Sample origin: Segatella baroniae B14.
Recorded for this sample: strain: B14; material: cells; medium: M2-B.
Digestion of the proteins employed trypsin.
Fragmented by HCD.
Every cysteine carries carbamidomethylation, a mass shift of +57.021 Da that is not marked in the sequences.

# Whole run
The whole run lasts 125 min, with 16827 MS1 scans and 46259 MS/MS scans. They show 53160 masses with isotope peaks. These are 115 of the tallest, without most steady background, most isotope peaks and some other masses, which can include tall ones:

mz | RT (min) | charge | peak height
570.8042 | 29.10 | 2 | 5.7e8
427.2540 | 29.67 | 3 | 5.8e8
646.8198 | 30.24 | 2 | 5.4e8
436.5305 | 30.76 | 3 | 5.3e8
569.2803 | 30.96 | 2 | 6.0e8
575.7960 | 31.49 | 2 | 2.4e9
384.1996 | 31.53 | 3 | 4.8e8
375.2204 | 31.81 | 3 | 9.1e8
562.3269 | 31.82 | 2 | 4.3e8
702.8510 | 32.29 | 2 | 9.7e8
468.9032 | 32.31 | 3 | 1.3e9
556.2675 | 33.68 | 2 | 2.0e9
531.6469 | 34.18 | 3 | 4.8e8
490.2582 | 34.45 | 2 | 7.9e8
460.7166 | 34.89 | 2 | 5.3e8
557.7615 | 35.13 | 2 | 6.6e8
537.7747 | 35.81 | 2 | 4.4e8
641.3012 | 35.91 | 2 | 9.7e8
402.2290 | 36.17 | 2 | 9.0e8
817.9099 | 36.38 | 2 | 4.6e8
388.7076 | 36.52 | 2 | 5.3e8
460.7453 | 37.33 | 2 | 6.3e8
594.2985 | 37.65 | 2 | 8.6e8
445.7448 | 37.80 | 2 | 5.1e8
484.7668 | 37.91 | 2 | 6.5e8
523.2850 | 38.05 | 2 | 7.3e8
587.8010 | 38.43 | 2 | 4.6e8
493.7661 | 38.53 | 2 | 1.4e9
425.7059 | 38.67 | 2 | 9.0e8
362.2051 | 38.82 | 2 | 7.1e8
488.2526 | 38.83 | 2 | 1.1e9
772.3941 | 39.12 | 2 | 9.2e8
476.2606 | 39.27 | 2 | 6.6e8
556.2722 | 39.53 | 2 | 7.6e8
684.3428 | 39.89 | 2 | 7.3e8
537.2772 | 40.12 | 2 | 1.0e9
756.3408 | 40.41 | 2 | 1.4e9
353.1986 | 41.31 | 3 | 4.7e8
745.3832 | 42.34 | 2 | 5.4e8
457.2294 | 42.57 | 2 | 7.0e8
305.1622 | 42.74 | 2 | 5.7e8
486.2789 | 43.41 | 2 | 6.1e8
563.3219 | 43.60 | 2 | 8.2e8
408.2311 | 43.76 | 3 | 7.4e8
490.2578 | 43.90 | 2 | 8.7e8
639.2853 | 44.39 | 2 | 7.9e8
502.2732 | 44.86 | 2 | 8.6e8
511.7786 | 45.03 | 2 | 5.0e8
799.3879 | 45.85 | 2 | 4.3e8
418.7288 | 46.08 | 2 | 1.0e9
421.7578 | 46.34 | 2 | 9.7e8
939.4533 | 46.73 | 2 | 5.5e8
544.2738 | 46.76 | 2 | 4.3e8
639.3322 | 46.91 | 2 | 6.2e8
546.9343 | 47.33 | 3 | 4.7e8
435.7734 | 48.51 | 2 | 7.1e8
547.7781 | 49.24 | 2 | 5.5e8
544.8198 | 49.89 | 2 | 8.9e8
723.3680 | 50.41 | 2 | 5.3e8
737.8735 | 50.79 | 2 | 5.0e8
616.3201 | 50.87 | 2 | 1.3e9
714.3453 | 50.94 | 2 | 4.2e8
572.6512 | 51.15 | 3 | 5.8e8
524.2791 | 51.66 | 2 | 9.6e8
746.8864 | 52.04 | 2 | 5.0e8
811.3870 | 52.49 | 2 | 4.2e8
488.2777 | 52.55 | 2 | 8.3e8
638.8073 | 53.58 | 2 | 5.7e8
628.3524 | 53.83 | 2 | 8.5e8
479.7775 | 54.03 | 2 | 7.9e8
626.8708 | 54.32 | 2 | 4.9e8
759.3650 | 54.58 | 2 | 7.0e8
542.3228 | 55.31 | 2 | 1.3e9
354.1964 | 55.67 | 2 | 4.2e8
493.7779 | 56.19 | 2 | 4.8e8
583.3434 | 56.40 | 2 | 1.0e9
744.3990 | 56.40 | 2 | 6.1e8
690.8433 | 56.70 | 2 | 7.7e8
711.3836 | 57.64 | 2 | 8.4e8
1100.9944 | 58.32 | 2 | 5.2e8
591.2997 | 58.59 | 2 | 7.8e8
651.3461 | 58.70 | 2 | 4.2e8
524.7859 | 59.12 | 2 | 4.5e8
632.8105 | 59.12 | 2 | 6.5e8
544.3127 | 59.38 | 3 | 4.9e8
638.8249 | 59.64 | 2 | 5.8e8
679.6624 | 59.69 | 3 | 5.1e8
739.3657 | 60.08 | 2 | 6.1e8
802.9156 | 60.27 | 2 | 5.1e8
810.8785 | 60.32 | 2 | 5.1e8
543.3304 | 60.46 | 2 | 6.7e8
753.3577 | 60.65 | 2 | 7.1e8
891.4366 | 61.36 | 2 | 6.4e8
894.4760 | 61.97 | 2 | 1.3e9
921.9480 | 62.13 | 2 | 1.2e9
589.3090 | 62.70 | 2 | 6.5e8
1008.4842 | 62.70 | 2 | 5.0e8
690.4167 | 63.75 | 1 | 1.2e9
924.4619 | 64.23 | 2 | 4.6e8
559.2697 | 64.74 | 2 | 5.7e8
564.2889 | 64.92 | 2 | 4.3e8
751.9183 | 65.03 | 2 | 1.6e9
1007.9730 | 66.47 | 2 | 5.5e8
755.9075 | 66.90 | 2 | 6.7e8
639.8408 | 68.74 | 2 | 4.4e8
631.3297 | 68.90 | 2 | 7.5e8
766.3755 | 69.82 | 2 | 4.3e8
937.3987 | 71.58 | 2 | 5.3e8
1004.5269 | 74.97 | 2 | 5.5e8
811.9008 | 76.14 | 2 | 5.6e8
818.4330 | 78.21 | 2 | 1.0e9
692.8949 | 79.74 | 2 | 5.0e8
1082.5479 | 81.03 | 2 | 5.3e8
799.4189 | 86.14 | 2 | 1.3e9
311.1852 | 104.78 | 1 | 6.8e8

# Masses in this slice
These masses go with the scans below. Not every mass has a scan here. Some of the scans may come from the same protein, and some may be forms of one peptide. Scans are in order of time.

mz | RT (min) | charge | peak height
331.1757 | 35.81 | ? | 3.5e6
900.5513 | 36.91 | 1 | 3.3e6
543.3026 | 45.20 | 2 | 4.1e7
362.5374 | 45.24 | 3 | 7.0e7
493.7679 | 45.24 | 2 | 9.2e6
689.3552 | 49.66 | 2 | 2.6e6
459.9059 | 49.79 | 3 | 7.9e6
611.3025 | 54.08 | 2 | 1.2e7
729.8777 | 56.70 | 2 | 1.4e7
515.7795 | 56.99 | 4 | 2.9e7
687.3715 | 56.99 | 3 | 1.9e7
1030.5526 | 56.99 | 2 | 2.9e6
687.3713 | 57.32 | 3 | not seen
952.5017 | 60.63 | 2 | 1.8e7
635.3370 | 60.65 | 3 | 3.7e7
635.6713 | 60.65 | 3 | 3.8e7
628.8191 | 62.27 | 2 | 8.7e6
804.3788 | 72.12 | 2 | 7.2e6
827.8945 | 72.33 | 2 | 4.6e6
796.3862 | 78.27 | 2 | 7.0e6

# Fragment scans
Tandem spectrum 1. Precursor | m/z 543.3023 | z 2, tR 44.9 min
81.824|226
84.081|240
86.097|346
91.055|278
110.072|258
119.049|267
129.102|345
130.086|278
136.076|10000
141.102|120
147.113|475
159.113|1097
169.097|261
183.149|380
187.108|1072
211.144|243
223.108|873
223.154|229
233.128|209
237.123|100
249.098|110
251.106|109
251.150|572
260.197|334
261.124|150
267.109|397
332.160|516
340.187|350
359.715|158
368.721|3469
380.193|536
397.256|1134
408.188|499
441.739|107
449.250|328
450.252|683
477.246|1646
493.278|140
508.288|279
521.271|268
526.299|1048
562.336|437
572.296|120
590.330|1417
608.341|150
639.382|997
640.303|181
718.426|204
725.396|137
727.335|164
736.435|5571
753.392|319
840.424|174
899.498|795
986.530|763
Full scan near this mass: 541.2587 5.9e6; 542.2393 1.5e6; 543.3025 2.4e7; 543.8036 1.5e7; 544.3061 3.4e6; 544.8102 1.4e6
ID: VSYPIEHIK (prob. 99%)
From: Phosphoenolpyruvate carboxykinase (ATP) (pckA, D8DZS4, Segatella baroniae)
Peak identities: Imm-Y at 136.076 | y6 at 736.435 | y6(2+) at 368.721 | internal-PIEH at 477.246 | internal-PIEHI at 590.330 | y3 at 397.256 | a2 at 159.113 | b2 at 187.108 | y4 at 526.299 | y5 at 639.382 | y7 at 899.498 | y8 at 986.530 | y7(2+) at 450.252 | internal-HI at 251.150 | internal-IEH at 380.193 | b3-H2O at 332.160 | y1 at 147.113 | internal-EH at 267.109 | internal-PI-CO at 183.149 | internal-PIE at 340.187 | Imm-L/I at 86.097 | y1-H2O at 129.102 | y2 at 260.197 | y4-H2O at 508.288 | y1-NH3 at 130.086 | b2-H2O at 169.097 | Imm-H at 110.072 | internal-PI at 211.144 | Imm-K-NH3 at 84.081 | internal-HI-CO at 223.154 | internal-YP-CO at 233.128 | y6-H2O at 718.426 | y6-H2O(2+) at 359.715 | internal-YP at 261.124 | internal-IEHI at 493.278 | internal-EH-H2O at 249.098 | y7-NH3(2+) at 441.739

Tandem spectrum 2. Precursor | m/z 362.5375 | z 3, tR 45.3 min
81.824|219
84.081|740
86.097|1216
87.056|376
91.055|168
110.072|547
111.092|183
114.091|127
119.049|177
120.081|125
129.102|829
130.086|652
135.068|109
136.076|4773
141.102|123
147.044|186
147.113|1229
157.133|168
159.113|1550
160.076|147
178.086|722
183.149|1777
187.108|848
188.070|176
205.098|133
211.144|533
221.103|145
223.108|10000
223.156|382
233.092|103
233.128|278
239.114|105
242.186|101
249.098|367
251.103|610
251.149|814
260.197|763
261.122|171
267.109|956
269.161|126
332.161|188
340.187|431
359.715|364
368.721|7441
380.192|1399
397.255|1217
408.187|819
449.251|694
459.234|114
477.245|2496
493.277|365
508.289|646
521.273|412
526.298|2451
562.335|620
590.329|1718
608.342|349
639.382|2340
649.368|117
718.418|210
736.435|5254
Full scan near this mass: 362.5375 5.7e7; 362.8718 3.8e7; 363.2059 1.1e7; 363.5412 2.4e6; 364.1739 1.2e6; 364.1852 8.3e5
The same neutral mass as scan 1, in a different charge state and at about the same time. Shared peaks include that scan's b2, y1, y2, y3, y4, y5, y6 and y6(2+).
ID: VSYPIEHIK (prob. 99%)
From: Phosphoenolpyruvate carboxykinase (ATP) (pckA, D8DZS4, Segatella baroniae)
Peak identities: internal-SY-CO at 223.108 | y6(2+) at 368.721 | y6 at 736.435 | Imm-Y at 136.076 | internal-PIEH at 477.245 | y4 at 526.298 | y5 at 639.382 | internal-PI-CO at 183.149 | internal-PIEHI at 590.329 | a2 at 159.113 | internal-IEH at 380.192 | y1 at 147.113 | y3 at 397.255 | Imm-L/I at 86.097 | internal-EH at 267.109 | b2 at 187.108 | y1-H2O at 129.102 | internal-HI at 251.149 | y2 at 260.197 | Imm-K-NH3 at 84.081 | y1-NH3 at 130.086 | y4-H2O at 508.289 | internal-SY at 251.103 | Imm-H at 110.072 | internal-PI at 211.144 | internal-PIE at 340.187 | internal-HI-CO at 223.156 | internal-EH-H2O at 249.098 | internal-IEHI at 493.277 | y6-H2O(2+) at 359.715 | internal-YP-CO at 233.128 | y6-H2O at 718.418 | b3-H2O at 332.161 | internal-YP at 261.122 | internal-EH-CO at 239.114 | internal-SY-H2O at 233.092 | y2-H2O at 242.186

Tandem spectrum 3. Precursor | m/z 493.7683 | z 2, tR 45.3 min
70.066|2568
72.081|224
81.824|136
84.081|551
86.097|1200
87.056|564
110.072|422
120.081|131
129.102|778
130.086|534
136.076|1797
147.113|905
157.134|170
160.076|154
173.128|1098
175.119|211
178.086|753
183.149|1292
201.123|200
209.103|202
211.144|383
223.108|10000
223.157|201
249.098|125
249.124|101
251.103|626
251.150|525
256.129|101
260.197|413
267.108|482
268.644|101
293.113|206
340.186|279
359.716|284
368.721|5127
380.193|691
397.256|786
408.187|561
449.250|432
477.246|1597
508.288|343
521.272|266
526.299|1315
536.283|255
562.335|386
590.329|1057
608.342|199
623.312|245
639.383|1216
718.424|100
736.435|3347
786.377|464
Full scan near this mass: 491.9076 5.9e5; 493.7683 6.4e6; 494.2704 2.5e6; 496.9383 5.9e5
Compared with scan 1, the neutral mass is about 99.07 Da lighter. Shared peaks include scan 1's y1, y2, y3, y4, y5, y6 and y6(2+).
ID: SYPIEHIK (prob. 99%)
From: Phosphoenolpyruvate carboxykinase (ATP) (pckA, D8DZS4, Segatella baroniae)
Peak identities: a2 at 223.108 | y6(2+) at 368.721 | y6 at 736.435 | Imm-P at 70.066 | Imm-Y at 136.076 | internal-PIEH at 477.246 | y4 at 526.299 | internal-PI-CO at 183.149 | y5 at 639.383 | Imm-L/I at 86.097 | internal-PIEHI at 590.329 | y1 at 147.113 | y3 at 397.256 | y1-H2O at 129.102 | internal-IEH at 380.193 | b2 at 251.103 | Imm-K-NH3 at 84.081 | y1-NH3 at 130.086 | internal-HI at 251.150 | internal-EH at 267.108 | Imm-H at 110.072 | y2 at 260.197 | internal-PI at 211.144 | y4-H2O at 508.288 | y6-H2O(2+) at 359.716 | internal-PIE at 340.186 | internal-HI-CO at 223.157 | internal-EH-H2O at 249.098 | y6-H2O at 718.424

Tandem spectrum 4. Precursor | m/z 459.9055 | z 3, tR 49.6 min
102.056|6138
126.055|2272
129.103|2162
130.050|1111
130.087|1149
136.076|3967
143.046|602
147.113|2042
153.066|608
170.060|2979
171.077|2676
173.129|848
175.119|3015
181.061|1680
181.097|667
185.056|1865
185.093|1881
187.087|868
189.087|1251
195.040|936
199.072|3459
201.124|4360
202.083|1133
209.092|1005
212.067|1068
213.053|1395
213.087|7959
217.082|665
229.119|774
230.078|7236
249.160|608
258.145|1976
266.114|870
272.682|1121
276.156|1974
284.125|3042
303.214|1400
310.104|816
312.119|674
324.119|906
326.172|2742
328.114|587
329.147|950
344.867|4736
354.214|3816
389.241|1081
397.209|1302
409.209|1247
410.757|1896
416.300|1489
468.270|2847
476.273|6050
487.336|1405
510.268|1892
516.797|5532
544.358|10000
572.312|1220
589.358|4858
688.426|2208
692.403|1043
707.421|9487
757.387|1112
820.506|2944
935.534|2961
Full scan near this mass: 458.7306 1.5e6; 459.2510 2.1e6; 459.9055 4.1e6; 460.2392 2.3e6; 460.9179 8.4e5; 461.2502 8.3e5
ID: ESEPDIYGAIKR (prob. 99%)
From: Phosphoenolpyruvate carboxykinase (ATP) (pckA, D8DZS4, Segatella baroniae)
Peak identities: y5 at 544.358 | y6 at 707.421 | internal-PD at 213.087 | a1 at 102.056 | y9(2+) at 516.797 | y9(3+) at 344.867 | internal-DI-CO at 201.124 | Imm-Y at 136.076 | y6(2+) at 354.214 | b2-H2O at 199.072 | y1 at 175.119 | y8 at 935.534 | y7 at 820.506 | y8(2+) at 468.270 | internal-PDI at 326.172 | y7(2+) at 410.757 | internal-PD-CO at 185.093 | y3 at 416.300 | y4 at 487.336 | y2 at 303.214 | a2 at 189.087 | y10-H2O(2+) at 572.312 | y5(2+) at 272.682 | internal-DI at 229.119 | b2 at 217.082 | b3-H2O at 328.114

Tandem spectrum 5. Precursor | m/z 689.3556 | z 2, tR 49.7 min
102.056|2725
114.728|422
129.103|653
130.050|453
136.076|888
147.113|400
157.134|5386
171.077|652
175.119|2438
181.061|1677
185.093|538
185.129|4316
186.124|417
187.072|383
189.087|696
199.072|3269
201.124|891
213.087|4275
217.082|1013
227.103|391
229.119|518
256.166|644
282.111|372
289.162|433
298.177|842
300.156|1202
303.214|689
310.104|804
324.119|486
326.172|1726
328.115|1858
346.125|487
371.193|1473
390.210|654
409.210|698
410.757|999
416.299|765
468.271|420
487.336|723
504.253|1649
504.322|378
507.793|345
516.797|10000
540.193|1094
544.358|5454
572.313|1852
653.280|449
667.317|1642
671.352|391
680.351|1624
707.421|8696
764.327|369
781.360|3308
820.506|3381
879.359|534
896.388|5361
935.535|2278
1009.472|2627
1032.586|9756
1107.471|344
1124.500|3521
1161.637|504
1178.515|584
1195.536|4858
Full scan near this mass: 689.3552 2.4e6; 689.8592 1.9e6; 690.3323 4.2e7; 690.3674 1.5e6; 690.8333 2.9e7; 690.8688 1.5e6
Same neutral mass as scan 4, in a different charge state and at about the same time. The peaks in common include that scan's y4, y5, y6, y7, y7(2+), y8, y8(2+) and y9(2+).
ID: ESEPDIYGAIKR (prob. 99%)
From: Phosphoenolpyruvate carboxykinase (ATP) (pckA, D8DZS4, Segatella baroniae)
Peak identities: y9(2+) at 516.797 | y9 at 1032.586 | y6 at 707.421 | y5 at 544.358 | internal-PD at 213.087 | y7 at 820.506 | b2-H2O at 199.072 | a1 at 102.056 | y1 at 175.119 | y8 at 935.535 | b3-H2O at 328.115 | y10-H2O(2+) at 572.313 | internal-PDI at 326.172 | p-H2O(2+) at 680.351 | b5-H2O at 540.193 | b2 at 217.082 | y7(2+) at 410.757 | internal-DI-CO at 201.124 | Imm-Y at 136.076 | y3 at 416.299 | y4 at 487.336 | a2 at 189.087 | y2 at 303.214 | internal-PD-CO at 185.093 | internal-DI at 229.119 | y10 at 1161.637 | b3 at 346.125 | b6-H2O at 653.280 | y8(2+) at 468.271 | internal-EP at 227.103 | y9-H2O(2+) at 507.793
Likely interfering peptide: ALADLDNYNTNR (2+), giving b2 at 185.129 | b3 at 256.166 | y2 at 289.162 | b4 at 371.193 | y3 at 390.210 | y4 at 504.253 | y5 at 667.317 | y6 at 781.360 | y7 at 896.388 | y8 at 1009.472 | y9 at 1124.500 | y10 at 1195.536

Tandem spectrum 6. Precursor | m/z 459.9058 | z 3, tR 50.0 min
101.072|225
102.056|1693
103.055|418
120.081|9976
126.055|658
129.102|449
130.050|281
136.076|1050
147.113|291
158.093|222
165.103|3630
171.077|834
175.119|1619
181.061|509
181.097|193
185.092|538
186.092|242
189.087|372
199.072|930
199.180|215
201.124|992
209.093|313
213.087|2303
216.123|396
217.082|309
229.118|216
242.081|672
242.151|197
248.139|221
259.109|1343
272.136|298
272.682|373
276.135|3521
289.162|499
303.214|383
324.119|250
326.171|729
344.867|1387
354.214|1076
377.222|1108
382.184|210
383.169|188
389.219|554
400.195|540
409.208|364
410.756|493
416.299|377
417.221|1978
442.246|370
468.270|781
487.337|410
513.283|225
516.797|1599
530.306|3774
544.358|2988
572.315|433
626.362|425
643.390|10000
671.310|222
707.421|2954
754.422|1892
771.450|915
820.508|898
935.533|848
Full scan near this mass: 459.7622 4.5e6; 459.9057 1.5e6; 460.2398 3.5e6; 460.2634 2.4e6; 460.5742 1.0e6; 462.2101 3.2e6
Same precursor as scan 4 and at about the same time. The peaks in common include scan 4's y6, y6(2+), y7, y7(2+), y8, y8(2+), y9(2+) and y9(3+).
ID: ESEPDIYGAIKR (prob. 99%)
From: Phosphoenolpyruvate carboxykinase (ATP) (pckA, D8DZS4, Segatella baroniae)
Peak identities: y5 at 544.358 | y6 at 707.421 | a1 at 102.056 | y1 at 175.119 | y9(2+) at 516.797 | y9(3+) at 344.867 | y6(2+) at 354.214 | Imm-Y at 136.076 | b2-H2O at 199.072 | y7 at 820.508 | y8 at 935.533 | y8(2+) at 468.270 | internal-PDI at 326.171 | y7(2+) at 410.756 | y10-H2O(2+) at 572.315 | y4 at 487.337 | y2 at 303.214 | y3 at 416.299 | y5(2+) at 272.682 | a2 at 189.087 | b2 at 217.082 | y1-NH3 at 158.093 | internal-GAI at 242.151
Likely interfering peptide: FQLIQNR (2+), giving b2 at 276.135 | y2 at 289.162 | b3 at 389.219 | y3 at 417.221 | y4 at 530.306 | y5 at 643.390 | y6 at 771.450

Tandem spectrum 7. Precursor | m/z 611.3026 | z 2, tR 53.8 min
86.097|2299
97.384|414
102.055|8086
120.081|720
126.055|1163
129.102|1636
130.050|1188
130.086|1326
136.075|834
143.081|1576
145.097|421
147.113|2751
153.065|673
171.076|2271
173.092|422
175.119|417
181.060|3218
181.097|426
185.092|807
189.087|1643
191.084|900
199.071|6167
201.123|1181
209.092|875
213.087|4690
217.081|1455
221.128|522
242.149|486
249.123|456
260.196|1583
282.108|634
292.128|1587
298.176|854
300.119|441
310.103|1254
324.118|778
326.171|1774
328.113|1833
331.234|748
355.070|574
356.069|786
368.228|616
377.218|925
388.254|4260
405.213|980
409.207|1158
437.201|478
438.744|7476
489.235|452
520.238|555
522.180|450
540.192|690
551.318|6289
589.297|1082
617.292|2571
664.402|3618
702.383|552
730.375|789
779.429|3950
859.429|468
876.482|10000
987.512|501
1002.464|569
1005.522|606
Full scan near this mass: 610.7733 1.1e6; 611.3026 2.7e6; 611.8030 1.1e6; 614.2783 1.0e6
Compared with scan 4, this peptide measures about 156.10 Da lighter. The peaks in common include scan 4's b2. Moved by the same mass: that scan's y2 to 147.113 (y1 here), y3 to 260.196 (y2 here), y4 to 331.234 (y3 here), y5 to 388.254 (y4 here), y6 to 551.318 (y5 here).
ID: ESEPDIYGAIK (prob. 99%)
From: Phosphoenolpyruvate carboxykinase (ATP) (pckA, D8DZS4, Segatella baroniae)
Peak identities: y8 at 876.482 | a1 at 102.055 | y8(2+) at 438.744 | y5 at 551.318 | b2-H2O at 199.071 | internal-PD at 213.087 | y4 at 388.254 | y7 at 779.429 | y6 at 664.402 | y1 at 147.113 | internal-PDIYGA at 617.292 | Imm-L/I at 86.097 | b3-H2O at 328.113 | internal-PDI at 326.171 | a2 at 189.087 | y1-H2O at 129.102 | internal-YGA at 292.128 | y2 at 260.196 | b2 at 217.081 | y1-NH3 at 130.086 | internal-IYGA at 405.213 | Imm-Y at 136.075 | internal-PD-CO at 185.092 | y3 at 331.234 | b5-H2O at 540.192 | y9 at 1005.522 | y9-H2O at 987.512 | internal-GAI at 242.149 | internal-PDIY at 489.235

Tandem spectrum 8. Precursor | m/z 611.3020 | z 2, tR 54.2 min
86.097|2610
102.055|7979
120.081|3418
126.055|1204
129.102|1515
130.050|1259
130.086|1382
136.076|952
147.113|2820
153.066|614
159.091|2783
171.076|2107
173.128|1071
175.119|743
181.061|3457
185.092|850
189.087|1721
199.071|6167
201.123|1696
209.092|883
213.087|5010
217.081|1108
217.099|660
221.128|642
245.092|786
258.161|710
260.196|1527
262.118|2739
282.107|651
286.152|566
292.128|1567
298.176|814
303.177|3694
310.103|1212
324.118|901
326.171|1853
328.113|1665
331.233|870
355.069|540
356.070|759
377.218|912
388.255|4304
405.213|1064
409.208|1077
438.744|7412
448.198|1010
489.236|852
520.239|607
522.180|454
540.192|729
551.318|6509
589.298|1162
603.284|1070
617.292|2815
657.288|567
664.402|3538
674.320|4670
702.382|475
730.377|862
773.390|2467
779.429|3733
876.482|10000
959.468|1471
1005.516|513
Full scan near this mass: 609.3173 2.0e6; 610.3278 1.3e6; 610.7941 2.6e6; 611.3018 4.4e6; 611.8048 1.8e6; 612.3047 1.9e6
The same precursor as scan 7 and at about the same time. Shared peaks include scan 7's y3, y4, y5, y6, y7, y8, y8(2+) and y9.
ID: ESEPDIYGAIK (prob. 99%)
From: Phosphoenolpyruvate carboxykinase (ATP) (pckA, D8DZS4, Segatella baroniae)
Peak identities: y8 at 876.482 | a1 at 102.055 | y8(2+) at 438.744 | y5 at 551.318 | b2-H2O at 199.071 | internal-PD at 213.087 | y4 at 388.255 | y7 at 779.429 | y6 at 664.402 | y1 at 147.113 | internal-PDIYGA at 617.292 | Imm-L/I at 86.097 | internal-PDI at 326.171 | a2 at 189.087 | b3-H2O at 328.113 | internal-YGA at 292.128 | y2 at 260.196 | y1-H2O at 129.102 | y1-NH3 at 130.086 | b2 at 217.081 | internal-IYGA at 405.213 | Imm-Y at 136.076 | y3 at 331.233 | internal-PDIY at 489.236 | internal-PD-CO at 185.092 | b5-H2O at 540.192 | y9 at 1005.516

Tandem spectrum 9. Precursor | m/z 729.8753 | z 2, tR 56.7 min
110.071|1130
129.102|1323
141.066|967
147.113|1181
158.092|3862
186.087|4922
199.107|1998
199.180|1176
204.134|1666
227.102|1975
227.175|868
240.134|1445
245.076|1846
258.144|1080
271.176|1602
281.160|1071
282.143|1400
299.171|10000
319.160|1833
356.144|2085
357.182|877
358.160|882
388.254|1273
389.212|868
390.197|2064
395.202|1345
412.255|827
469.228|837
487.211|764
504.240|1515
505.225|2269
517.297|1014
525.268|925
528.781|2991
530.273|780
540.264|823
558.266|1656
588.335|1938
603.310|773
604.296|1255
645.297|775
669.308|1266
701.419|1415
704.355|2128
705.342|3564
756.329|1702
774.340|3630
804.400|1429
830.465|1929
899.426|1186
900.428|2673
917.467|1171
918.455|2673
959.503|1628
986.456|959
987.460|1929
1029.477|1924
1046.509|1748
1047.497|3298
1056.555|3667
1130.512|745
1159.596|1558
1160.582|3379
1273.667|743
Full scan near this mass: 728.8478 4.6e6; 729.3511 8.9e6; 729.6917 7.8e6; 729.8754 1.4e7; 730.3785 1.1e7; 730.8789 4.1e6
ID: NALLENVTVDAN[Deamidated]GK (prob. 98%)
From: Phosphoenolpyruvate carboxykinase (ATP) (pckA, D8DZS4, Segatella baroniae)
Peak identities: b3 at 299.171 | b2 at 186.087 | a2 at 158.092 | y7 at 705.342 | y11 at 1160.582 | y10 at 1047.497 | y9 at 918.455 | y5 at 505.225 | y4 at 390.197 | y10-H2O at 1029.477 | y3 at 319.160 | y2 at 204.134 | a3 at 271.176 | y8 at 804.400 | b3-NH3 at 282.143 | y1-H2O at 129.102 | y6 at 604.296 | y1 at 147.113 | internal-LL-CO at 199.180 | b3-H2O at 281.160 | internal-LL at 227.175 | b4 at 412.255 | y5-H2O at 487.211 | y12 at 1273.667

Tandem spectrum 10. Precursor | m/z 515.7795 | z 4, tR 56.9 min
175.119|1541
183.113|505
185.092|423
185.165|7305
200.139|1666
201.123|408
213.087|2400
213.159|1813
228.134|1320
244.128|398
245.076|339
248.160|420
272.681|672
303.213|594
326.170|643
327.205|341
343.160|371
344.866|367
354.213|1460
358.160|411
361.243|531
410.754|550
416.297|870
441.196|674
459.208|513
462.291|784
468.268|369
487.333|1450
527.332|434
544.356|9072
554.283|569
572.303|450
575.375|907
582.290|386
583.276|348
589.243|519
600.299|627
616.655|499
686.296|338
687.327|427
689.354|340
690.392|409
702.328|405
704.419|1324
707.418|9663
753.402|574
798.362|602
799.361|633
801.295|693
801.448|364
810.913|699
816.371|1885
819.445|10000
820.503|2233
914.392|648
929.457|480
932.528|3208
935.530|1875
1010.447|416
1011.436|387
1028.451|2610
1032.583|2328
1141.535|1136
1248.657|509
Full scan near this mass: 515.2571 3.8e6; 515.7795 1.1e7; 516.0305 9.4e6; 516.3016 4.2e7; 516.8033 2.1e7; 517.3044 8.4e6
Relative to scan 5, the neutral mass is about 682.39 Da heavier. Shared peaks include that scan's y4, y5, y6, y7, y7(2+), y8, y8(2+) and y9.
ID: VINLDKESEPDIYGAIKR (prob. 99%)
From: Phosphoenolpyruvate carboxykinase (ATP) (pckA, D8DZS4, Segatella baroniae)
Peak identities: y6 at 707.418 | y5 at 544.356 | a2 at 185.165 | internal-PD at 213.087 | y9 at 1032.583 | y7 at 820.503 | y8 at 935.530 | b2 at 213.159 | y3-NH3(2+) at 200.139 | y1 at 175.119 | y6(2+) at 354.213 | y4 at 487.333 | internal-IN at 228.134 | y3 at 416.297 | y14(2+) at 810.913 | y5(2+) at 272.681 | internal-PDI at 326.170 | y2 at 303.213 | y13(2+) at 753.402 | b10-H2O(2+) at 554.283 | y7(2+) at 410.754 | y11 at 1248.657 | y16(3+) at 616.655 | y5-NH3 at 527.332 | internal-PD-CO at 185.092 | y6-NH3 at 690.392 | internal-DK at 244.128 | internal-NLD at 343.160 | y8(2+) at 468.268 | y9(3+) at 344.866 | b3 at 327.205 | y12(2+) at 689.354
Likely interfering peptide: VLDELTLTK (2+), giving y2 at 248.160 | y3 at 361.243 | y4 at 462.291 | y5 at 575.375 | y6 at 704.419 | y7 at 819.445 | y8 at 932.528

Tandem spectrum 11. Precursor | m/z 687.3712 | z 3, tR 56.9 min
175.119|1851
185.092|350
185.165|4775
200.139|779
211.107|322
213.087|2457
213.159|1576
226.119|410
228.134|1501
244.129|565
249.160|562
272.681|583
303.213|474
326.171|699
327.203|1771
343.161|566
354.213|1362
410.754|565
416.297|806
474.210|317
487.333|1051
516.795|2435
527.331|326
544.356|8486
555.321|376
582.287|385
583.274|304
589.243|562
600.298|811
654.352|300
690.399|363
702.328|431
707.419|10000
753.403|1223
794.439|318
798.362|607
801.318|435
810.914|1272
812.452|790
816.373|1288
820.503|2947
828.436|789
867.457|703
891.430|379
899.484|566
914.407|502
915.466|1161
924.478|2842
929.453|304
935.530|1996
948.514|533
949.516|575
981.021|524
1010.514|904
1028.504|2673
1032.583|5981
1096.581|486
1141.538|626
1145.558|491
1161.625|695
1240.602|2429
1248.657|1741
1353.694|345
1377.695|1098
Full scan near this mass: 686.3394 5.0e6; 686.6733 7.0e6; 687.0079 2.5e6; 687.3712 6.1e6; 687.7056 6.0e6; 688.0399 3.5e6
The same neutral mass as scan 10, in a different charge state and at about the same time. The peaks in common include that scan's y6(2+), y7, y7(2+), y8, y9, y11, y13(2+) and y14(2+).
ID: VINLDKESEPDIYGAIKR (prob. 99%)
From: Phosphoenolpyruvate carboxykinase (ATP) (pckA, D8DZS4, Segatella baroniae)
Peak identities: y6 at 707.419 | y5 at 544.356 | y9 at 1032.583 | a2 at 185.165 | y7 at 820.503 | y16(2+) at 924.478 | internal-PD at 213.087 | y9(2+) at 516.795 | b11 at 1240.602 | y8 at 935.530 | y1 at 175.119 | b3 at 327.203 | y11 at 1248.657 | b2 at 213.159 | internal-IN at 228.134 | y6(2+) at 354.213 | y14(2+) at 810.914 | y13(2+) at 753.403 | y16-H2O(2+) at 915.466 | y12 at 1377.695 | y4 at 487.333 | b9-H2O at 1010.514 | y3 at 416.297 | b7 at 812.452 | y3-NH3(2+) at 200.139 | y15(2+) at 867.457 | internal-PDI at 326.171 | y10 at 1161.625 | y5(2+) at 272.681 | internal-NLD at 343.161 | b8 at 899.484 | y7(2+) at 410.754 | internal-DK at 244.129 | y17(2+) at 981.021 | y2 at 303.213 | y6-NH3 at 690.399 | internal-PD-CO at 185.092 | b12 at 1353.694 | y5-NH3 at 527.331 | b7-H2O at 794.439 | y17(3+) at 654.352

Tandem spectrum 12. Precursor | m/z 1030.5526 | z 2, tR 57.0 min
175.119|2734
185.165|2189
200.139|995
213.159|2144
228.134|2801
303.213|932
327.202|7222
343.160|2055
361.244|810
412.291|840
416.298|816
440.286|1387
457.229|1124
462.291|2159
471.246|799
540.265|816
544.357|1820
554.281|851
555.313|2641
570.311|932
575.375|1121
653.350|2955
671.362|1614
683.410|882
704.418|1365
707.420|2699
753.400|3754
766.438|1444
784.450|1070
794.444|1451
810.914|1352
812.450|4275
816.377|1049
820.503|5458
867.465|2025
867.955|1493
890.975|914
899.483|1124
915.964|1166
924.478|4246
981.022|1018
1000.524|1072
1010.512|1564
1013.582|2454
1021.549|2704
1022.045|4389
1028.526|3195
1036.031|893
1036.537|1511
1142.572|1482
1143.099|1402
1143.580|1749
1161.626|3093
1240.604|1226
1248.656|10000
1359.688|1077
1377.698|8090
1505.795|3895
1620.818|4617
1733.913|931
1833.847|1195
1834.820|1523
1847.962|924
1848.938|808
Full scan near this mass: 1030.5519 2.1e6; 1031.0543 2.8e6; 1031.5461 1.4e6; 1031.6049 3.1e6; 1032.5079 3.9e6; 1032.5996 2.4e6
The same neutral mass as scan 11, in a different charge state and at about the same time. Shared peaks include that scan's y7, y10, y11, y12, y13(2+), y14(2+), y16(2+) and y17(2+).
ID: VINLDKESEPDIYGAIKR (prob. 99%)
From: Phosphoenolpyruvate carboxykinase (ATP) (pckA, D8DZS4, Segatella baroniae)
Peak identities: y11 at 1248.656 | y12 at 1377.698 | b3 at 327.202 | y7 at 820.503 | y14 at 1620.818 | p-NH3(2+) at 1022.045 | b7 at 812.450 | y16(2+) at 924.478 | y13 at 1505.795 | y13(2+) at 753.400 | b9 at 1028.526 | y10 at 1161.626 | internal-IN at 228.134 | y1 at 175.119 | p-H2O(2+) at 1021.549 | y6 at 707.420 | b5 at 555.313 | a2 at 185.165 | b2 at 213.159 | internal-NLD at 343.160 | y5 at 544.357 | b9-H2O at 1010.512 | b7-H2O at 794.444 | b4 at 440.286 | y14(2+) at 810.914 | b11 at 1240.604 | y16-NH3(2+) at 915.964 | b8 at 899.483 | y12-H2O at 1359.688 | a9 at 1000.524 | a7 at 784.450 | y17(2+) at 981.022 | internal-IN-CO at 200.139 | y2 at 303.213 | y15 at 1733.913 | y16 at 1847.962 | b6 at 683.410 | a4 at 412.291 | y3 at 416.298

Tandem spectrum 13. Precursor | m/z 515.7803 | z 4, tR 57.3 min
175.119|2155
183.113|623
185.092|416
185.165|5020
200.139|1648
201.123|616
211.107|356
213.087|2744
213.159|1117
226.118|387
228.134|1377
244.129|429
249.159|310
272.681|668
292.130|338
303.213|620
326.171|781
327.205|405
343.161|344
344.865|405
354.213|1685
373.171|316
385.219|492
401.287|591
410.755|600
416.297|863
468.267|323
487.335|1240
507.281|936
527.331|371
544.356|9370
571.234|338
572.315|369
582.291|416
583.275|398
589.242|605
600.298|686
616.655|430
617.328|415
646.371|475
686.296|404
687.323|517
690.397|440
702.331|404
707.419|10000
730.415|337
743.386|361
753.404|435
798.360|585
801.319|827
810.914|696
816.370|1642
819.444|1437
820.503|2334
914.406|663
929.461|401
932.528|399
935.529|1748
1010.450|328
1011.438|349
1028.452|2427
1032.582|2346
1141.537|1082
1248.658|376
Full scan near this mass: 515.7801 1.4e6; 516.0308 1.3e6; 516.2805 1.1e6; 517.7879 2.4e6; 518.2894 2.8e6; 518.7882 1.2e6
Same neutral mass as scan 11, in a different charge state and at about the same time. The peaks in common include that scan's y6(2+), y7, y7(2+), y8, y9, y11, y13(2+) and y14(2+).
ID: VINLDKESEPDIYGAIKR (prob. 99%)
From: Phosphoenolpyruvate carboxykinase (ATP) (pckA, D8DZS4, Segatella baroniae)
Peak identities: y6 at 707.419 | y5 at 544.356 | a2 at 185.165 | internal-PD at 213.087 | y9 at 1032.582 | y7 at 820.503 | y1 at 175.119 | y8 at 935.529 | y6(2+) at 354.213 | y3-NH3(2+) at 200.139 | internal-IN at 228.134 | y4 at 487.335 | b2 at 213.159 | y3 at 416.297 | internal-PDI at 326.171 | y14(2+) at 810.914 | y5(2+) at 272.681 | y2 at 303.213 | y7(2+) at 410.755 | y6-NH3 at 690.397 | y13(2+) at 753.404 | y16(3+) at 616.655 | internal-DK at 244.129 | internal-PD-CO at 185.092 | b3 at 327.205 | y9(3+) at 344.865 | y11 at 1248.658 | y5-NH3 at 527.331 | y10-H2O(2+) at 572.315 | internal-NLD at 343.161 | internal-YGA at 292.130 | y8(2+) at 468.267 | internal-DKE at 373.171

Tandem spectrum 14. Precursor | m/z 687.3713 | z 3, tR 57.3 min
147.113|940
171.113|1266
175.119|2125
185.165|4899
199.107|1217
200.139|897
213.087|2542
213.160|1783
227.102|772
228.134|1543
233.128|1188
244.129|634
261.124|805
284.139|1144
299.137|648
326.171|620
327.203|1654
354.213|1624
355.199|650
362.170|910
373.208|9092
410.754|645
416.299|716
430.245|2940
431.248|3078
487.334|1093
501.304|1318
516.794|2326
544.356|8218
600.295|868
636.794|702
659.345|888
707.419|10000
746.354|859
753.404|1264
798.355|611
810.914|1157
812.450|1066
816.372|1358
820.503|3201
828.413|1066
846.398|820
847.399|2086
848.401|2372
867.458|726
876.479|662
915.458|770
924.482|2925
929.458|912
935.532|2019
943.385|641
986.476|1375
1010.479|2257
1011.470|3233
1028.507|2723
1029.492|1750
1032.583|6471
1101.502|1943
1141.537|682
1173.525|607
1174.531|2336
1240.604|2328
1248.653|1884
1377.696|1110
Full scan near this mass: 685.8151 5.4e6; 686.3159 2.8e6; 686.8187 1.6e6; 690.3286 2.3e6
Same neutral mass as scan 13, at another charge and at about the same time. Shared peaks include that scan's y6(2+), y7, y7(2+), y8, y9, y11, y13(2+) and y14(2+).
ID: VINLDKESEPDIYGAIKR (prob. 99%)
From: Phosphoenolpyruvate carboxykinase (ATP) (pckA, D8DZS4, Segatella baroniae)
Peak identities: y6 at 707.419 | y5 at 544.356 | y9 at 1032.583 | a2 at 185.165 | y7 at 820.503 | y16(2+) at 924.482 | internal-PD at 213.087 | b11 at 1240.604 | y9(2+) at 516.794 | y1 at 175.119 | y8 at 935.532 | y11 at 1248.653 | b2 at 213.160 | b3 at 327.203 | y6(2+) at 354.213 | internal-IN at 228.134 | y13(2+) at 753.404 | internal-EP-CO at 199.107 | y14(2+) at 810.914 | y12 at 1377.696 | y4 at 487.334 | b7 at 812.450 | y3-NH3(2+) at 200.139 | internal-EP at 227.102 | y15(2+) at 867.458 | y3 at 416.299 | y7(2+) at 410.754 | internal-DK at 244.129 | internal-PDI at 326.171

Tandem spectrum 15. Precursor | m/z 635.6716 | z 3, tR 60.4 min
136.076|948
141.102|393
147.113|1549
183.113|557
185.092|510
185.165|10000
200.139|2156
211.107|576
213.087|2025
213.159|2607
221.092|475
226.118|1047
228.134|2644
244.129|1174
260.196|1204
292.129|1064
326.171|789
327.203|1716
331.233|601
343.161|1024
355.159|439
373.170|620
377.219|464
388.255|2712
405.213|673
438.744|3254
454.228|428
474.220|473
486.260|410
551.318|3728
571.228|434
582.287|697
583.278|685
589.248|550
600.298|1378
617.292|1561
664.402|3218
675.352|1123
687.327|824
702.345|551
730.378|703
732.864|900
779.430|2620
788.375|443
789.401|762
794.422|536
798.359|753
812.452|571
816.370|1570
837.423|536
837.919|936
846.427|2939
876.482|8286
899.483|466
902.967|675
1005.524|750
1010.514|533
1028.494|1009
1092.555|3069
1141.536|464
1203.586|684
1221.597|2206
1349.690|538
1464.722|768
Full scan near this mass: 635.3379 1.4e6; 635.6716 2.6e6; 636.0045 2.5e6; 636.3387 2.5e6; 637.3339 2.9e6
ID: VINLDKESEPDIYGAIK selected as M+1 (prob. 99%)
From: Phosphoenolpyruvate carboxykinase (ATP) (pckA, D8DZS4, Segatella baroniae)
Peak identities: a2 at 185.165 | y8 at 876.482 | y5 at 551.318 | y8(2+) at 438.744 | y6 at 664.402 | y10 at 1092.555 | y15(2+) at 846.427 | y4 at 388.255 | internal-IN at 228.134 | y7 at 779.430 | b2 at 213.159 | y11 at 1221.597 | internal-IN-CO at 200.139 | internal-PD at 213.087 | b3 at 327.203 | internal-PDIYGA at 617.292 | y1 at 147.113 | y2 at 260.196 | internal-DK at 244.129 | y12(2+) at 675.352 | internal-YGA at 292.129 | internal-NLD at 343.161 | Imm-Y at 136.076 | y15-NH3(2+) at 837.919 | y13(2+) at 732.864 | internal-PDI at 326.171 | y13 at 1464.722 | y14(2+) at 789.401 | y9 at 1005.524 | y11-H2O at 1203.586 | y16(2+) at 902.967 | internal-IYGA at 405.213 | internal-DKE at 373.170 | y3 at 331.233 | b7 at 812.452 | y12 at 1349.690 | y15-H2O(2+) at 837.423 | b9-H2O at 1010.514 | internal-PD-CO at 185.092 | internal-YG at 221.092 | internal-KESE at 474.220 | b8 at 899.483 | internal-DKE-H2O at 355.159

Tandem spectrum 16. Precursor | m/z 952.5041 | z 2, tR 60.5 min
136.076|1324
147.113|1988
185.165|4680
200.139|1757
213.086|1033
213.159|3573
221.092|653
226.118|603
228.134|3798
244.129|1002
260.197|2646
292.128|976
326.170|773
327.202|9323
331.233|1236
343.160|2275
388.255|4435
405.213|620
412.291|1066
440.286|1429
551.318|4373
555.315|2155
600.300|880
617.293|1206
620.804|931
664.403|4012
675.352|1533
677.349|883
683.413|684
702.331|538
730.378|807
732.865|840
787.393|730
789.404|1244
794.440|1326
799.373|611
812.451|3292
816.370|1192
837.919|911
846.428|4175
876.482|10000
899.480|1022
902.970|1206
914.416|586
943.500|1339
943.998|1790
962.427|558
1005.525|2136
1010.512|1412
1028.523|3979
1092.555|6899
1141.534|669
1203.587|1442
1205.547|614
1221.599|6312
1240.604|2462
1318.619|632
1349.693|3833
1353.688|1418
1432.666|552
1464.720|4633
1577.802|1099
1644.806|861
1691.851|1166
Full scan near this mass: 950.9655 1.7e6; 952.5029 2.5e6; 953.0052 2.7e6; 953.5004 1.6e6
Relative to scan 10, the neutral mass is about 156.10 Da lighter. Recurring here: that scan's b2 and b3. Moved by the same mass: scan 10's y2 to 147.113 (y1 here), y3 to 260.197 (y2 here), y4 to 331.233 (y3 here), y5 to 388.255 (y4 here), y6 to 551.318 (y5 here).
ID: VINLDKESEPDIYGAIK (prob. 99%)
From: Phosphoenolpyruvate carboxykinase (ATP) (pckA, D8DZS4, Segatella baroniae)
Peak identities: y8 at 876.482 | b3 at 327.202 | y10 at 1092.555 | y11 at 1221.599 | a2 at 185.165 | y13 at 1464.720 | y4 at 388.255 | y5 at 551.318 | y15(2+) at 846.428 | y6 at 664.403 | b9 at 1028.523 | y12 at 1349.693 | internal-IN at 228.134 | b2 at 213.159 | b7 at 812.451 | y2 at 260.197 | b11 at 1240.604 | internal-NLD at 343.160 | b5 at 555.315 | y9 at 1005.525 | y1 at 147.113 | p-NH3(2+) at 943.998 | internal-IN-CO at 200.139 | y12(2+) at 675.352 | y11-H2O at 1203.587 | b4 at 440.286 | b12 at 1353.688 | b9-H2O at 1010.512 | p-H2O(2+) at 943.500 | b7-H2O at 794.440 | Imm-Y at 136.076 | y14(2+) at 789.404 | y3 at 331.233 | y16(2+) at 902.970 | internal-PDIYGA at 617.293 | y15 at 1691.851 | y14 at 1577.802 | a4 at 412.291 | internal-PD at 213.086 | b8 at 899.480 | internal-DK at 244.129 | internal-YGA at 292.128 | b11(2+) at 620.804 | y15-NH3(2+) at 837.919 | b12(2+) at 677.349 | b15 at 1644.806 | y13(2+) at 732.865 | internal-PDI at 326.170 | b14(2+) at 787.393 | b6 at 683.413 | internal-YG at 221.092 | internal-IYGA at 405.213

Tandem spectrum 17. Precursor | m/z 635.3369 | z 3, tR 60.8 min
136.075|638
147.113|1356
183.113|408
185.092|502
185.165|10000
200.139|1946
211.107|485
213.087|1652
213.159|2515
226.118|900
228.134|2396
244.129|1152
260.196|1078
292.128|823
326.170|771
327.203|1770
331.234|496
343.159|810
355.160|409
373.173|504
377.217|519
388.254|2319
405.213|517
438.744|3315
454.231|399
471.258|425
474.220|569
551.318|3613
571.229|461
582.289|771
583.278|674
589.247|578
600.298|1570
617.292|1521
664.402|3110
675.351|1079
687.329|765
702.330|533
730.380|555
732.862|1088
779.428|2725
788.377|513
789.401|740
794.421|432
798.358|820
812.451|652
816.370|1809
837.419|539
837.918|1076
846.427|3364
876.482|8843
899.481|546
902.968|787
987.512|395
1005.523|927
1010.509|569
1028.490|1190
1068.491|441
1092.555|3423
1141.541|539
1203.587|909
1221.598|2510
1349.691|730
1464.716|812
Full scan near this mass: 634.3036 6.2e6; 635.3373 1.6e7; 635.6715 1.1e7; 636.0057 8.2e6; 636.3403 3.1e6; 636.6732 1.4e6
The same neutral mass as scan 16, in a different charge state and at about the same time. Shared peaks include that scan's y11, y12, y12(2+), y13, y13(2+), y14(2+), y15(2+) and y16(2+).
ID: VINLDKESEPDIYGAIK (prob. 99%)
From: Phosphoenolpyruvate carboxykinase (ATP) (pckA, D8DZS4, Segatella baroniae)
Peak identities: a2 at 185.165 | y8 at 876.482 | y5 at 551.318 | y10 at 1092.555 | y15(2+) at 846.427 | y8(2+) at 438.744 | y6 at 664.402 | y7 at 779.428 | b2 at 213.159 | y11 at 1221.598 | internal-IN at 228.134 | y4 at 388.254 | internal-IN-CO at 200.139 | b3 at 327.203 | internal-PD at 213.087 | internal-PDIYGA at 617.292 | y1 at 147.113 | internal-DK at 244.129 | y13(2+) at 732.862 | y12(2+) at 675.351 | y2 at 260.196 | y15-NH3(2+) at 837.918 | y9 at 1005.523 | y11-H2O at 1203.587 | internal-YGA at 292.128 | y13 at 1464.716 | internal-NLD at 343.159 | y16(2+) at 902.968 | internal-PDI at 326.170 | y14(2+) at 789.401 | y12 at 1349.691 | b7 at 812.451 | Imm-Y at 136.075 | internal-KESE at 474.220 | b9-H2O at 1010.509 | b8 at 899.481 | y15-H2O(2+) at 837.419 | internal-IYGA at 405.213 | internal-DKE at 373.173 | internal-PD-CO at 185.092 | y3 at 331.234 | internal-NLDK at 471.258 | internal-DKE-H2O at 355.160 | y9-H2O at 987.512

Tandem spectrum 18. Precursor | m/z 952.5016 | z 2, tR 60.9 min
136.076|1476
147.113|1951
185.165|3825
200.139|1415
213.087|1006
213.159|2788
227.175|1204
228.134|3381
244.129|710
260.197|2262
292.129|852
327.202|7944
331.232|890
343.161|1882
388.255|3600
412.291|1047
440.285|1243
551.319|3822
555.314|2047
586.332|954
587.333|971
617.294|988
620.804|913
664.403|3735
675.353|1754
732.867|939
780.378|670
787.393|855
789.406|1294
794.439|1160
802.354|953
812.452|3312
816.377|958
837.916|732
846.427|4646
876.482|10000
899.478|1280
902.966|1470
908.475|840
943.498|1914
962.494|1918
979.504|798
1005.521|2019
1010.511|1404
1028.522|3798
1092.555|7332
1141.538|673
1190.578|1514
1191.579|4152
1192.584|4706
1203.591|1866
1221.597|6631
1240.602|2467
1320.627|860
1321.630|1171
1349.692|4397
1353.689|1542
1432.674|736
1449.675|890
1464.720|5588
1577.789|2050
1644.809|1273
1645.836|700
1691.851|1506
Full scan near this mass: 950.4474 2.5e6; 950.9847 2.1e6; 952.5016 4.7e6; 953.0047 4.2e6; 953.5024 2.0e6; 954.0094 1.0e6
Same neutral mass as scan 17, at another charge and at about the same time. Recurring here: scan 17's y11, y12, y12(2+), y13, y13(2+), y14(2+), y15(2+) and y16(2+).
ID: VINLDKESEPDIYGAIK (prob. 99%)
From: Phosphoenolpyruvate carboxykinase (ATP) (pckA, D8DZS4, Segatella baroniae)
Peak identities: y8 at 876.482 | b3 at 327.202 | y10 at 1092.555 | y11 at 1221.597 | y13 at 1464.720 | y15(2+) at 846.427 | y12 at 1349.692 | a2 at 185.165 | y5 at 551.319 | b9 at 1028.522 | y6 at 664.403 | y4 at 388.255 | internal-IN at 228.134 | b7 at 812.452 | b2 at 213.159 | b11 at 1240.602 | y2 at 260.197 | b5 at 555.314 | y9 at 1005.521 | y1 at 147.113 | p-H2O(2+) at 943.498 | internal-NLD at 343.161 | y11-H2O at 1203.591 | y12(2+) at 675.353 | b12 at 1353.689 | y15 at 1691.851 | Imm-Y at 136.076 | y16(2+) at 902.966 | internal-IN-CO at 200.139 | b9-H2O at 1010.511 | y14(2+) at 789.406 | b8 at 899.478 | b15 at 1644.809 | b4 at 440.285 | b7-H2O at 794.439 | a4 at 412.291 | internal-PD at 213.087 | internal-PDIYGA at 617.294 | y13(2+) at 732.867 | b11(2+) at 620.804 | y3 at 331.232 | b14(2+) at 787.393 | internal-YGA at 292.129 | y15-NH3(2+) at 837.916 | internal-DK at 244.129

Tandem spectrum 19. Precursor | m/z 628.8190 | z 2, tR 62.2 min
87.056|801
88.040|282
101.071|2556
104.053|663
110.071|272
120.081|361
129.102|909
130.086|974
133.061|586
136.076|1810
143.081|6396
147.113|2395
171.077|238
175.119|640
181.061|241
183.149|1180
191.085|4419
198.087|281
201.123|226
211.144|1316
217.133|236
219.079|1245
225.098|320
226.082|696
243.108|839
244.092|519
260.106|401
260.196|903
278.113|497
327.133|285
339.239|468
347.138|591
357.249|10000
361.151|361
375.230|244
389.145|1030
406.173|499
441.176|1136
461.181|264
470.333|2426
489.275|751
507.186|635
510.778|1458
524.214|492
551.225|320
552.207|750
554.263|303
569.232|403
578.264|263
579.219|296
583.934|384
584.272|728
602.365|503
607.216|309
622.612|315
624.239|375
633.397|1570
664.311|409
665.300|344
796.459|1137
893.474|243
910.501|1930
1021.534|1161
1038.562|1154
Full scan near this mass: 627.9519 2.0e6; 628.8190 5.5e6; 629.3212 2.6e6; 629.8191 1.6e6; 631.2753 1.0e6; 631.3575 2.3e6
ID: SMQNYYLPLK (prob. 99%)
From: Phosphoenolpyruvate carboxykinase (ATP) (pckA, D8DZS4, Segatella baroniae)
Peak identities: y3 at 357.249 | a2 at 191.085 | Imm-Q at 101.071 | y4 at 470.333 | y1 at 147.113 | y7 at 910.501 | Imm-Y at 136.076 | y5 at 633.397 | internal-LP at 211.144 | b2 at 219.079 | internal-LP-CO at 183.149 | y8-NH3 at 1021.534 | y8 at 1038.562 | y6 at 796.459 | internal-NYY at 441.176 | y1-NH3 at 130.086 | y1-H2O at 129.102 | y2 at 260.196 | internal-QN at 243.108 | Imm-N at 87.056 | Imm-M at 104.053 | b3 at 347.138 | internal-QNY at 406.173 | internal-NY at 278.113 | y3-H2O at 339.239 | internal-QNYY at 569.232 | internal-MQ at 260.106 | b5 at 624.239 | b5-NH3 at 607.216 | internal-NYYL at 554.263 | internal-YY at 327.133 | b4 at 461.181 | y7-NH3 at 893.474

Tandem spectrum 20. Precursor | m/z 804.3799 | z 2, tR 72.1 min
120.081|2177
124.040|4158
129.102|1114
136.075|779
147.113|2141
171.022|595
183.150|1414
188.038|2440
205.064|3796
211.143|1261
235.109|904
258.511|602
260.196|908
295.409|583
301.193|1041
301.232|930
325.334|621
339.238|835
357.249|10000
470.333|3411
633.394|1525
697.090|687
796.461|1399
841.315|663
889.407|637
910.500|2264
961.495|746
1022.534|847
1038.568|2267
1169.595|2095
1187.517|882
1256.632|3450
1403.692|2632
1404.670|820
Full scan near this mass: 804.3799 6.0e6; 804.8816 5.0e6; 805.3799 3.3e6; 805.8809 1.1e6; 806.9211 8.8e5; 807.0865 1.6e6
Relative to scan 19, the neutral mass is about 351.12 Da heavier. Recurring here: scan 19's y1, y2, y3, y4, y5, y6, y7 and y8.
ID: GM[Oxidation]FSMQNYYLPLK (prob. 99%)
From: Phosphoenolpyruvate carboxykinase (ATP) (pckA, D8DZS4, Segatella baroniae)
Peak identities: y3 at 357.249 | b2 at 205.064 | y10 at 1256.632 | y4 at 470.333 | y11 at 1403.692 | y8 at 1038.568 | y7 at 910.500 | Imm-F at 120.081 | y1 at 147.113 | y9 at 1169.595 | y5 at 633.394 | internal-LP-CO at 183.150 | y6 at 796.461 | internal-LP at 211.143 | y1-H2O at 129.102 | y2 at 260.196 | internal-FS at 235.109 | b10-CH4SO at 1187.517 | y3-H2O at 339.238 | Imm-Y at 136.075

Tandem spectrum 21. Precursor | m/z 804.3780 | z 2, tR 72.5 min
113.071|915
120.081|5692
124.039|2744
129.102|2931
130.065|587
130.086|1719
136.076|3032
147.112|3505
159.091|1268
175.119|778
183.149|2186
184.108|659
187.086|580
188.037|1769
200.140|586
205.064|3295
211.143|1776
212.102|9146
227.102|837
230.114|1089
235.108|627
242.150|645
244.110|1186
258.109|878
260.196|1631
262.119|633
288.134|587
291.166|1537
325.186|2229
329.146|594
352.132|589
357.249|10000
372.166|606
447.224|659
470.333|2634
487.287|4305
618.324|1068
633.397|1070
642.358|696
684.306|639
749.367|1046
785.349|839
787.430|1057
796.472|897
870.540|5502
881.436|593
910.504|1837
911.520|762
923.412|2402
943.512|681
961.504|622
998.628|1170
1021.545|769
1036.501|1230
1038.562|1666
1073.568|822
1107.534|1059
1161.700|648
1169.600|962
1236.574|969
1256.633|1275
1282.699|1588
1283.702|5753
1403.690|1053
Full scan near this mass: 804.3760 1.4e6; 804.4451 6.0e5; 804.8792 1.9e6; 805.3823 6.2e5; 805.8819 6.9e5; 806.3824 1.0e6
Same precursor as scan 20 and at about the same time. Recurring here: that scan's y3, y4, y5, y7, y8, y9, y10 and y11.
ID: GM[Oxidation]FSMQNYYLPLK (prob. 90%)
From: Phosphoenolpyruvate carboxykinase (ATP) (pckA, D8DZS4, Segatella baroniae)
Peak identities: y3 at 357.249 | Imm-F at 120.081 | y1 at 147.112 | b2 at 205.064 | Imm-Y at 136.076 | y1-H2O at 129.102 | y4 at 470.333 | y7 at 910.504 | y1-NH3 at 130.086 | y8 at 1038.562 | y2 at 260.196 | y10 at 1256.633 | y5 at 633.397 | y11 at 1403.690 | y9 at 1169.600 | b3 at 352.132 | b3-CH4SO at 288.134

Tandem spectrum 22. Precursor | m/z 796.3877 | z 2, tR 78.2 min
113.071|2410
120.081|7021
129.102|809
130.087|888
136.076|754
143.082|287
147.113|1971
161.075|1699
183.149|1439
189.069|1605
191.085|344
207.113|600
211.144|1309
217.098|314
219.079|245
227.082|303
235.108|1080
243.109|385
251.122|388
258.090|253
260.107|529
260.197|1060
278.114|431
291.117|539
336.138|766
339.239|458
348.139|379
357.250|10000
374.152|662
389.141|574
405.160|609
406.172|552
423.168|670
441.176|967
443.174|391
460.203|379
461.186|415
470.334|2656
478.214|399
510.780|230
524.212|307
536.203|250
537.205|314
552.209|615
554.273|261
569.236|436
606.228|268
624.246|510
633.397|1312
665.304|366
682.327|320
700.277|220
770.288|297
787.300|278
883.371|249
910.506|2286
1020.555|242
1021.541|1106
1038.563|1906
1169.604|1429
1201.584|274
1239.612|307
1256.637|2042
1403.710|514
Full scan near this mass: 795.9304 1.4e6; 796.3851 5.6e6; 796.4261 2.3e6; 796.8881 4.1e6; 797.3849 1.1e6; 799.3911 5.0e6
Compared with scan 21, this peptide measures about 15.98 Da lighter. Recurring here: scan 21's y3, y4, y5, y7, y8, y9, y10 and y11.
ID: GMFSMQNYYLPLK (prob. 99%)
From: Phosphoenolpyruvate carboxykinase (ATP) (pckA, D8DZS4, Segatella baroniae)
Peak identities: y3 at 357.250 | Imm-F at 120.081 | y4 at 470.334 | y7 at 910.506 | y10 at 1256.637 | y1 at 147.113 | y8 at 1038.563 | a2 at 161.075 | b2 at 189.069 | internal-LP-CO at 183.149 | y9 at 1169.604 | y5 at 633.397 | internal-LP at 211.144 | y8-NH3 at 1021.541 | internal-FS at 235.108 | y2 at 260.197 | internal-NYY at 441.176 | y1-NH3 at 130.087 | y1-H2O at 129.102 | b3 at 336.138 | Imm-Y at 136.076 | b4 at 423.168 | internal-MQN at 374.152 | b4-H2O at 405.160 | internal-FS-CO at 207.113 | internal-QNY at 406.172 | internal-MQ at 260.107 | y11 at 1403.710 | y3-H2O at 339.239 | internal-QNYY at 569.236 | internal-NY at 278.114 | internal-SMQN at 461.186 | internal-QN at 243.109 | internal-SM-CO at 191.085 | internal-FS-H2O at 217.098 | y10-NH3 at 1239.612 | b5-H2O at 536.203 | internal-SM at 219.079

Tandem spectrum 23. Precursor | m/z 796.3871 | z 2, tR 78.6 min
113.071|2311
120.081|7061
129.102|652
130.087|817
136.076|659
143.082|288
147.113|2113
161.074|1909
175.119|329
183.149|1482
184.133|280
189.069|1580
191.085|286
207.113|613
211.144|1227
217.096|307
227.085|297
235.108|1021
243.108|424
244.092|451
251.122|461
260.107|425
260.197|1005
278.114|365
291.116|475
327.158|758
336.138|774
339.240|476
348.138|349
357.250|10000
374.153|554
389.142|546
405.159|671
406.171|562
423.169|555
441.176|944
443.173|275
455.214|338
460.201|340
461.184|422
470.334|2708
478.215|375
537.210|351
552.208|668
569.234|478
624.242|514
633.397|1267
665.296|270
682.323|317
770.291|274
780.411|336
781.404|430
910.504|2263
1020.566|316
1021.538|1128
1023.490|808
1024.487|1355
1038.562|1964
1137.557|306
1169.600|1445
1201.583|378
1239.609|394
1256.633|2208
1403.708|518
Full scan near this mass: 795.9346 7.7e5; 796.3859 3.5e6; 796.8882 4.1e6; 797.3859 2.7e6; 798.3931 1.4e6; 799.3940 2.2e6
Same precursor as scan 22 and at about the same time. Shared peaks include that scan's y3, y4, y5, y7, y8, y9, y10 and y11.
ID: GMFSMQNYYLPLK (prob. 99%)
From: Phosphoenolpyruvate carboxykinase (ATP) (pckA, D8DZS4, Segatella baroniae)
Peak identities: y3 at 357.250 | Imm-F at 120.081 | y4 at 470.334 | y7 at 910.504 | y10 at 1256.633 | y1 at 147.113 | y8 at 1038.562 | a2 at 161.074 | b2 at 189.069 | internal-LP-CO at 183.149 | y9 at 1169.600 | y5 at 633.397 | internal-LP at 211.144 | y8-NH3 at 1021.538 | internal-FS at 235.108 | y2 at 260.197 | internal-NYY at 441.176 | y1-NH3 at 130.087 | b3 at 336.138 | b4-H2O at 405.159 | Imm-Y at 136.076 | y1-H2O at 129.102 | internal-FS-CO at 207.113 | internal-QNY at 406.171 | b4 at 423.169 | y11 at 1403.708 | internal-QNYY at 569.234 | y3-H2O at 339.240 | internal-MQ at 260.107 | internal-QN at 243.108 | internal-SMQN at 461.184 | y10-NH3 at 1239.609 | internal-NY at 278.114 | internal-MQNY at 537.210 | internal-FS-H2O at 217.096

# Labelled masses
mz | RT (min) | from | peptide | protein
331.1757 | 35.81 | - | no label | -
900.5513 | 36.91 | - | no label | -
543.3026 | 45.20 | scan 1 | VSYPIEHIK | pckA
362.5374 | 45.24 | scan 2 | VSYPIEHIK | pckA
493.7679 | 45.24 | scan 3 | SYPIEHIK | pckA
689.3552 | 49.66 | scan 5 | ESEPDIYGAIKR | pckA
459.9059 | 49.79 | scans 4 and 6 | ESEPDIYGAIKR | pckA
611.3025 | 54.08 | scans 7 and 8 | ESEPDIYGAIK | pckA
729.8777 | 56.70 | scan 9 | NALLENVTVDAN[Deamidated]GK | pckA
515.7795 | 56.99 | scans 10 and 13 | VINLDKESEPDIYGAIKR | pckA
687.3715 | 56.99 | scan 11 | VINLDKESEPDIYGAIKR | pckA
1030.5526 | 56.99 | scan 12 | VINLDKESEPDIYGAIKR | pckA
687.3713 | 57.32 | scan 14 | VINLDKESEPDIYGAIKR | pckA
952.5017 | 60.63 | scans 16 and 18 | VINLDKESEPDIYGAIK | pckA
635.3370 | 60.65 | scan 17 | VINLDKESEPDIYGAIK | pckA
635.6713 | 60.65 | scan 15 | VINLDKESEPDIYGAIK selected as M+1 | pckA
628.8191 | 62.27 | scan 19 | SMQNYYLPLK | pckA
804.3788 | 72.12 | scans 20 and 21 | GM[Oxidation]FSMQNYYLPLK | pckA
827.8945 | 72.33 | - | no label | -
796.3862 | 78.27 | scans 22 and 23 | GMFSMQNYYLPLK | pckA

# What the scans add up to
- Scans 1, 2, 3, 4, 5, 6, 7, 8, 9, 10, 11, 12, 13, 14, 15, 16, 17, 18, 19, 20, 21, 22 and 23: 9 peptides of Phosphoenolpyruvate carboxykinase (ATP) (pckA, D8DZS4, Segatella baroniae). These scans cover residues 210-222, 286-317 and 331-339 of its 536 residues.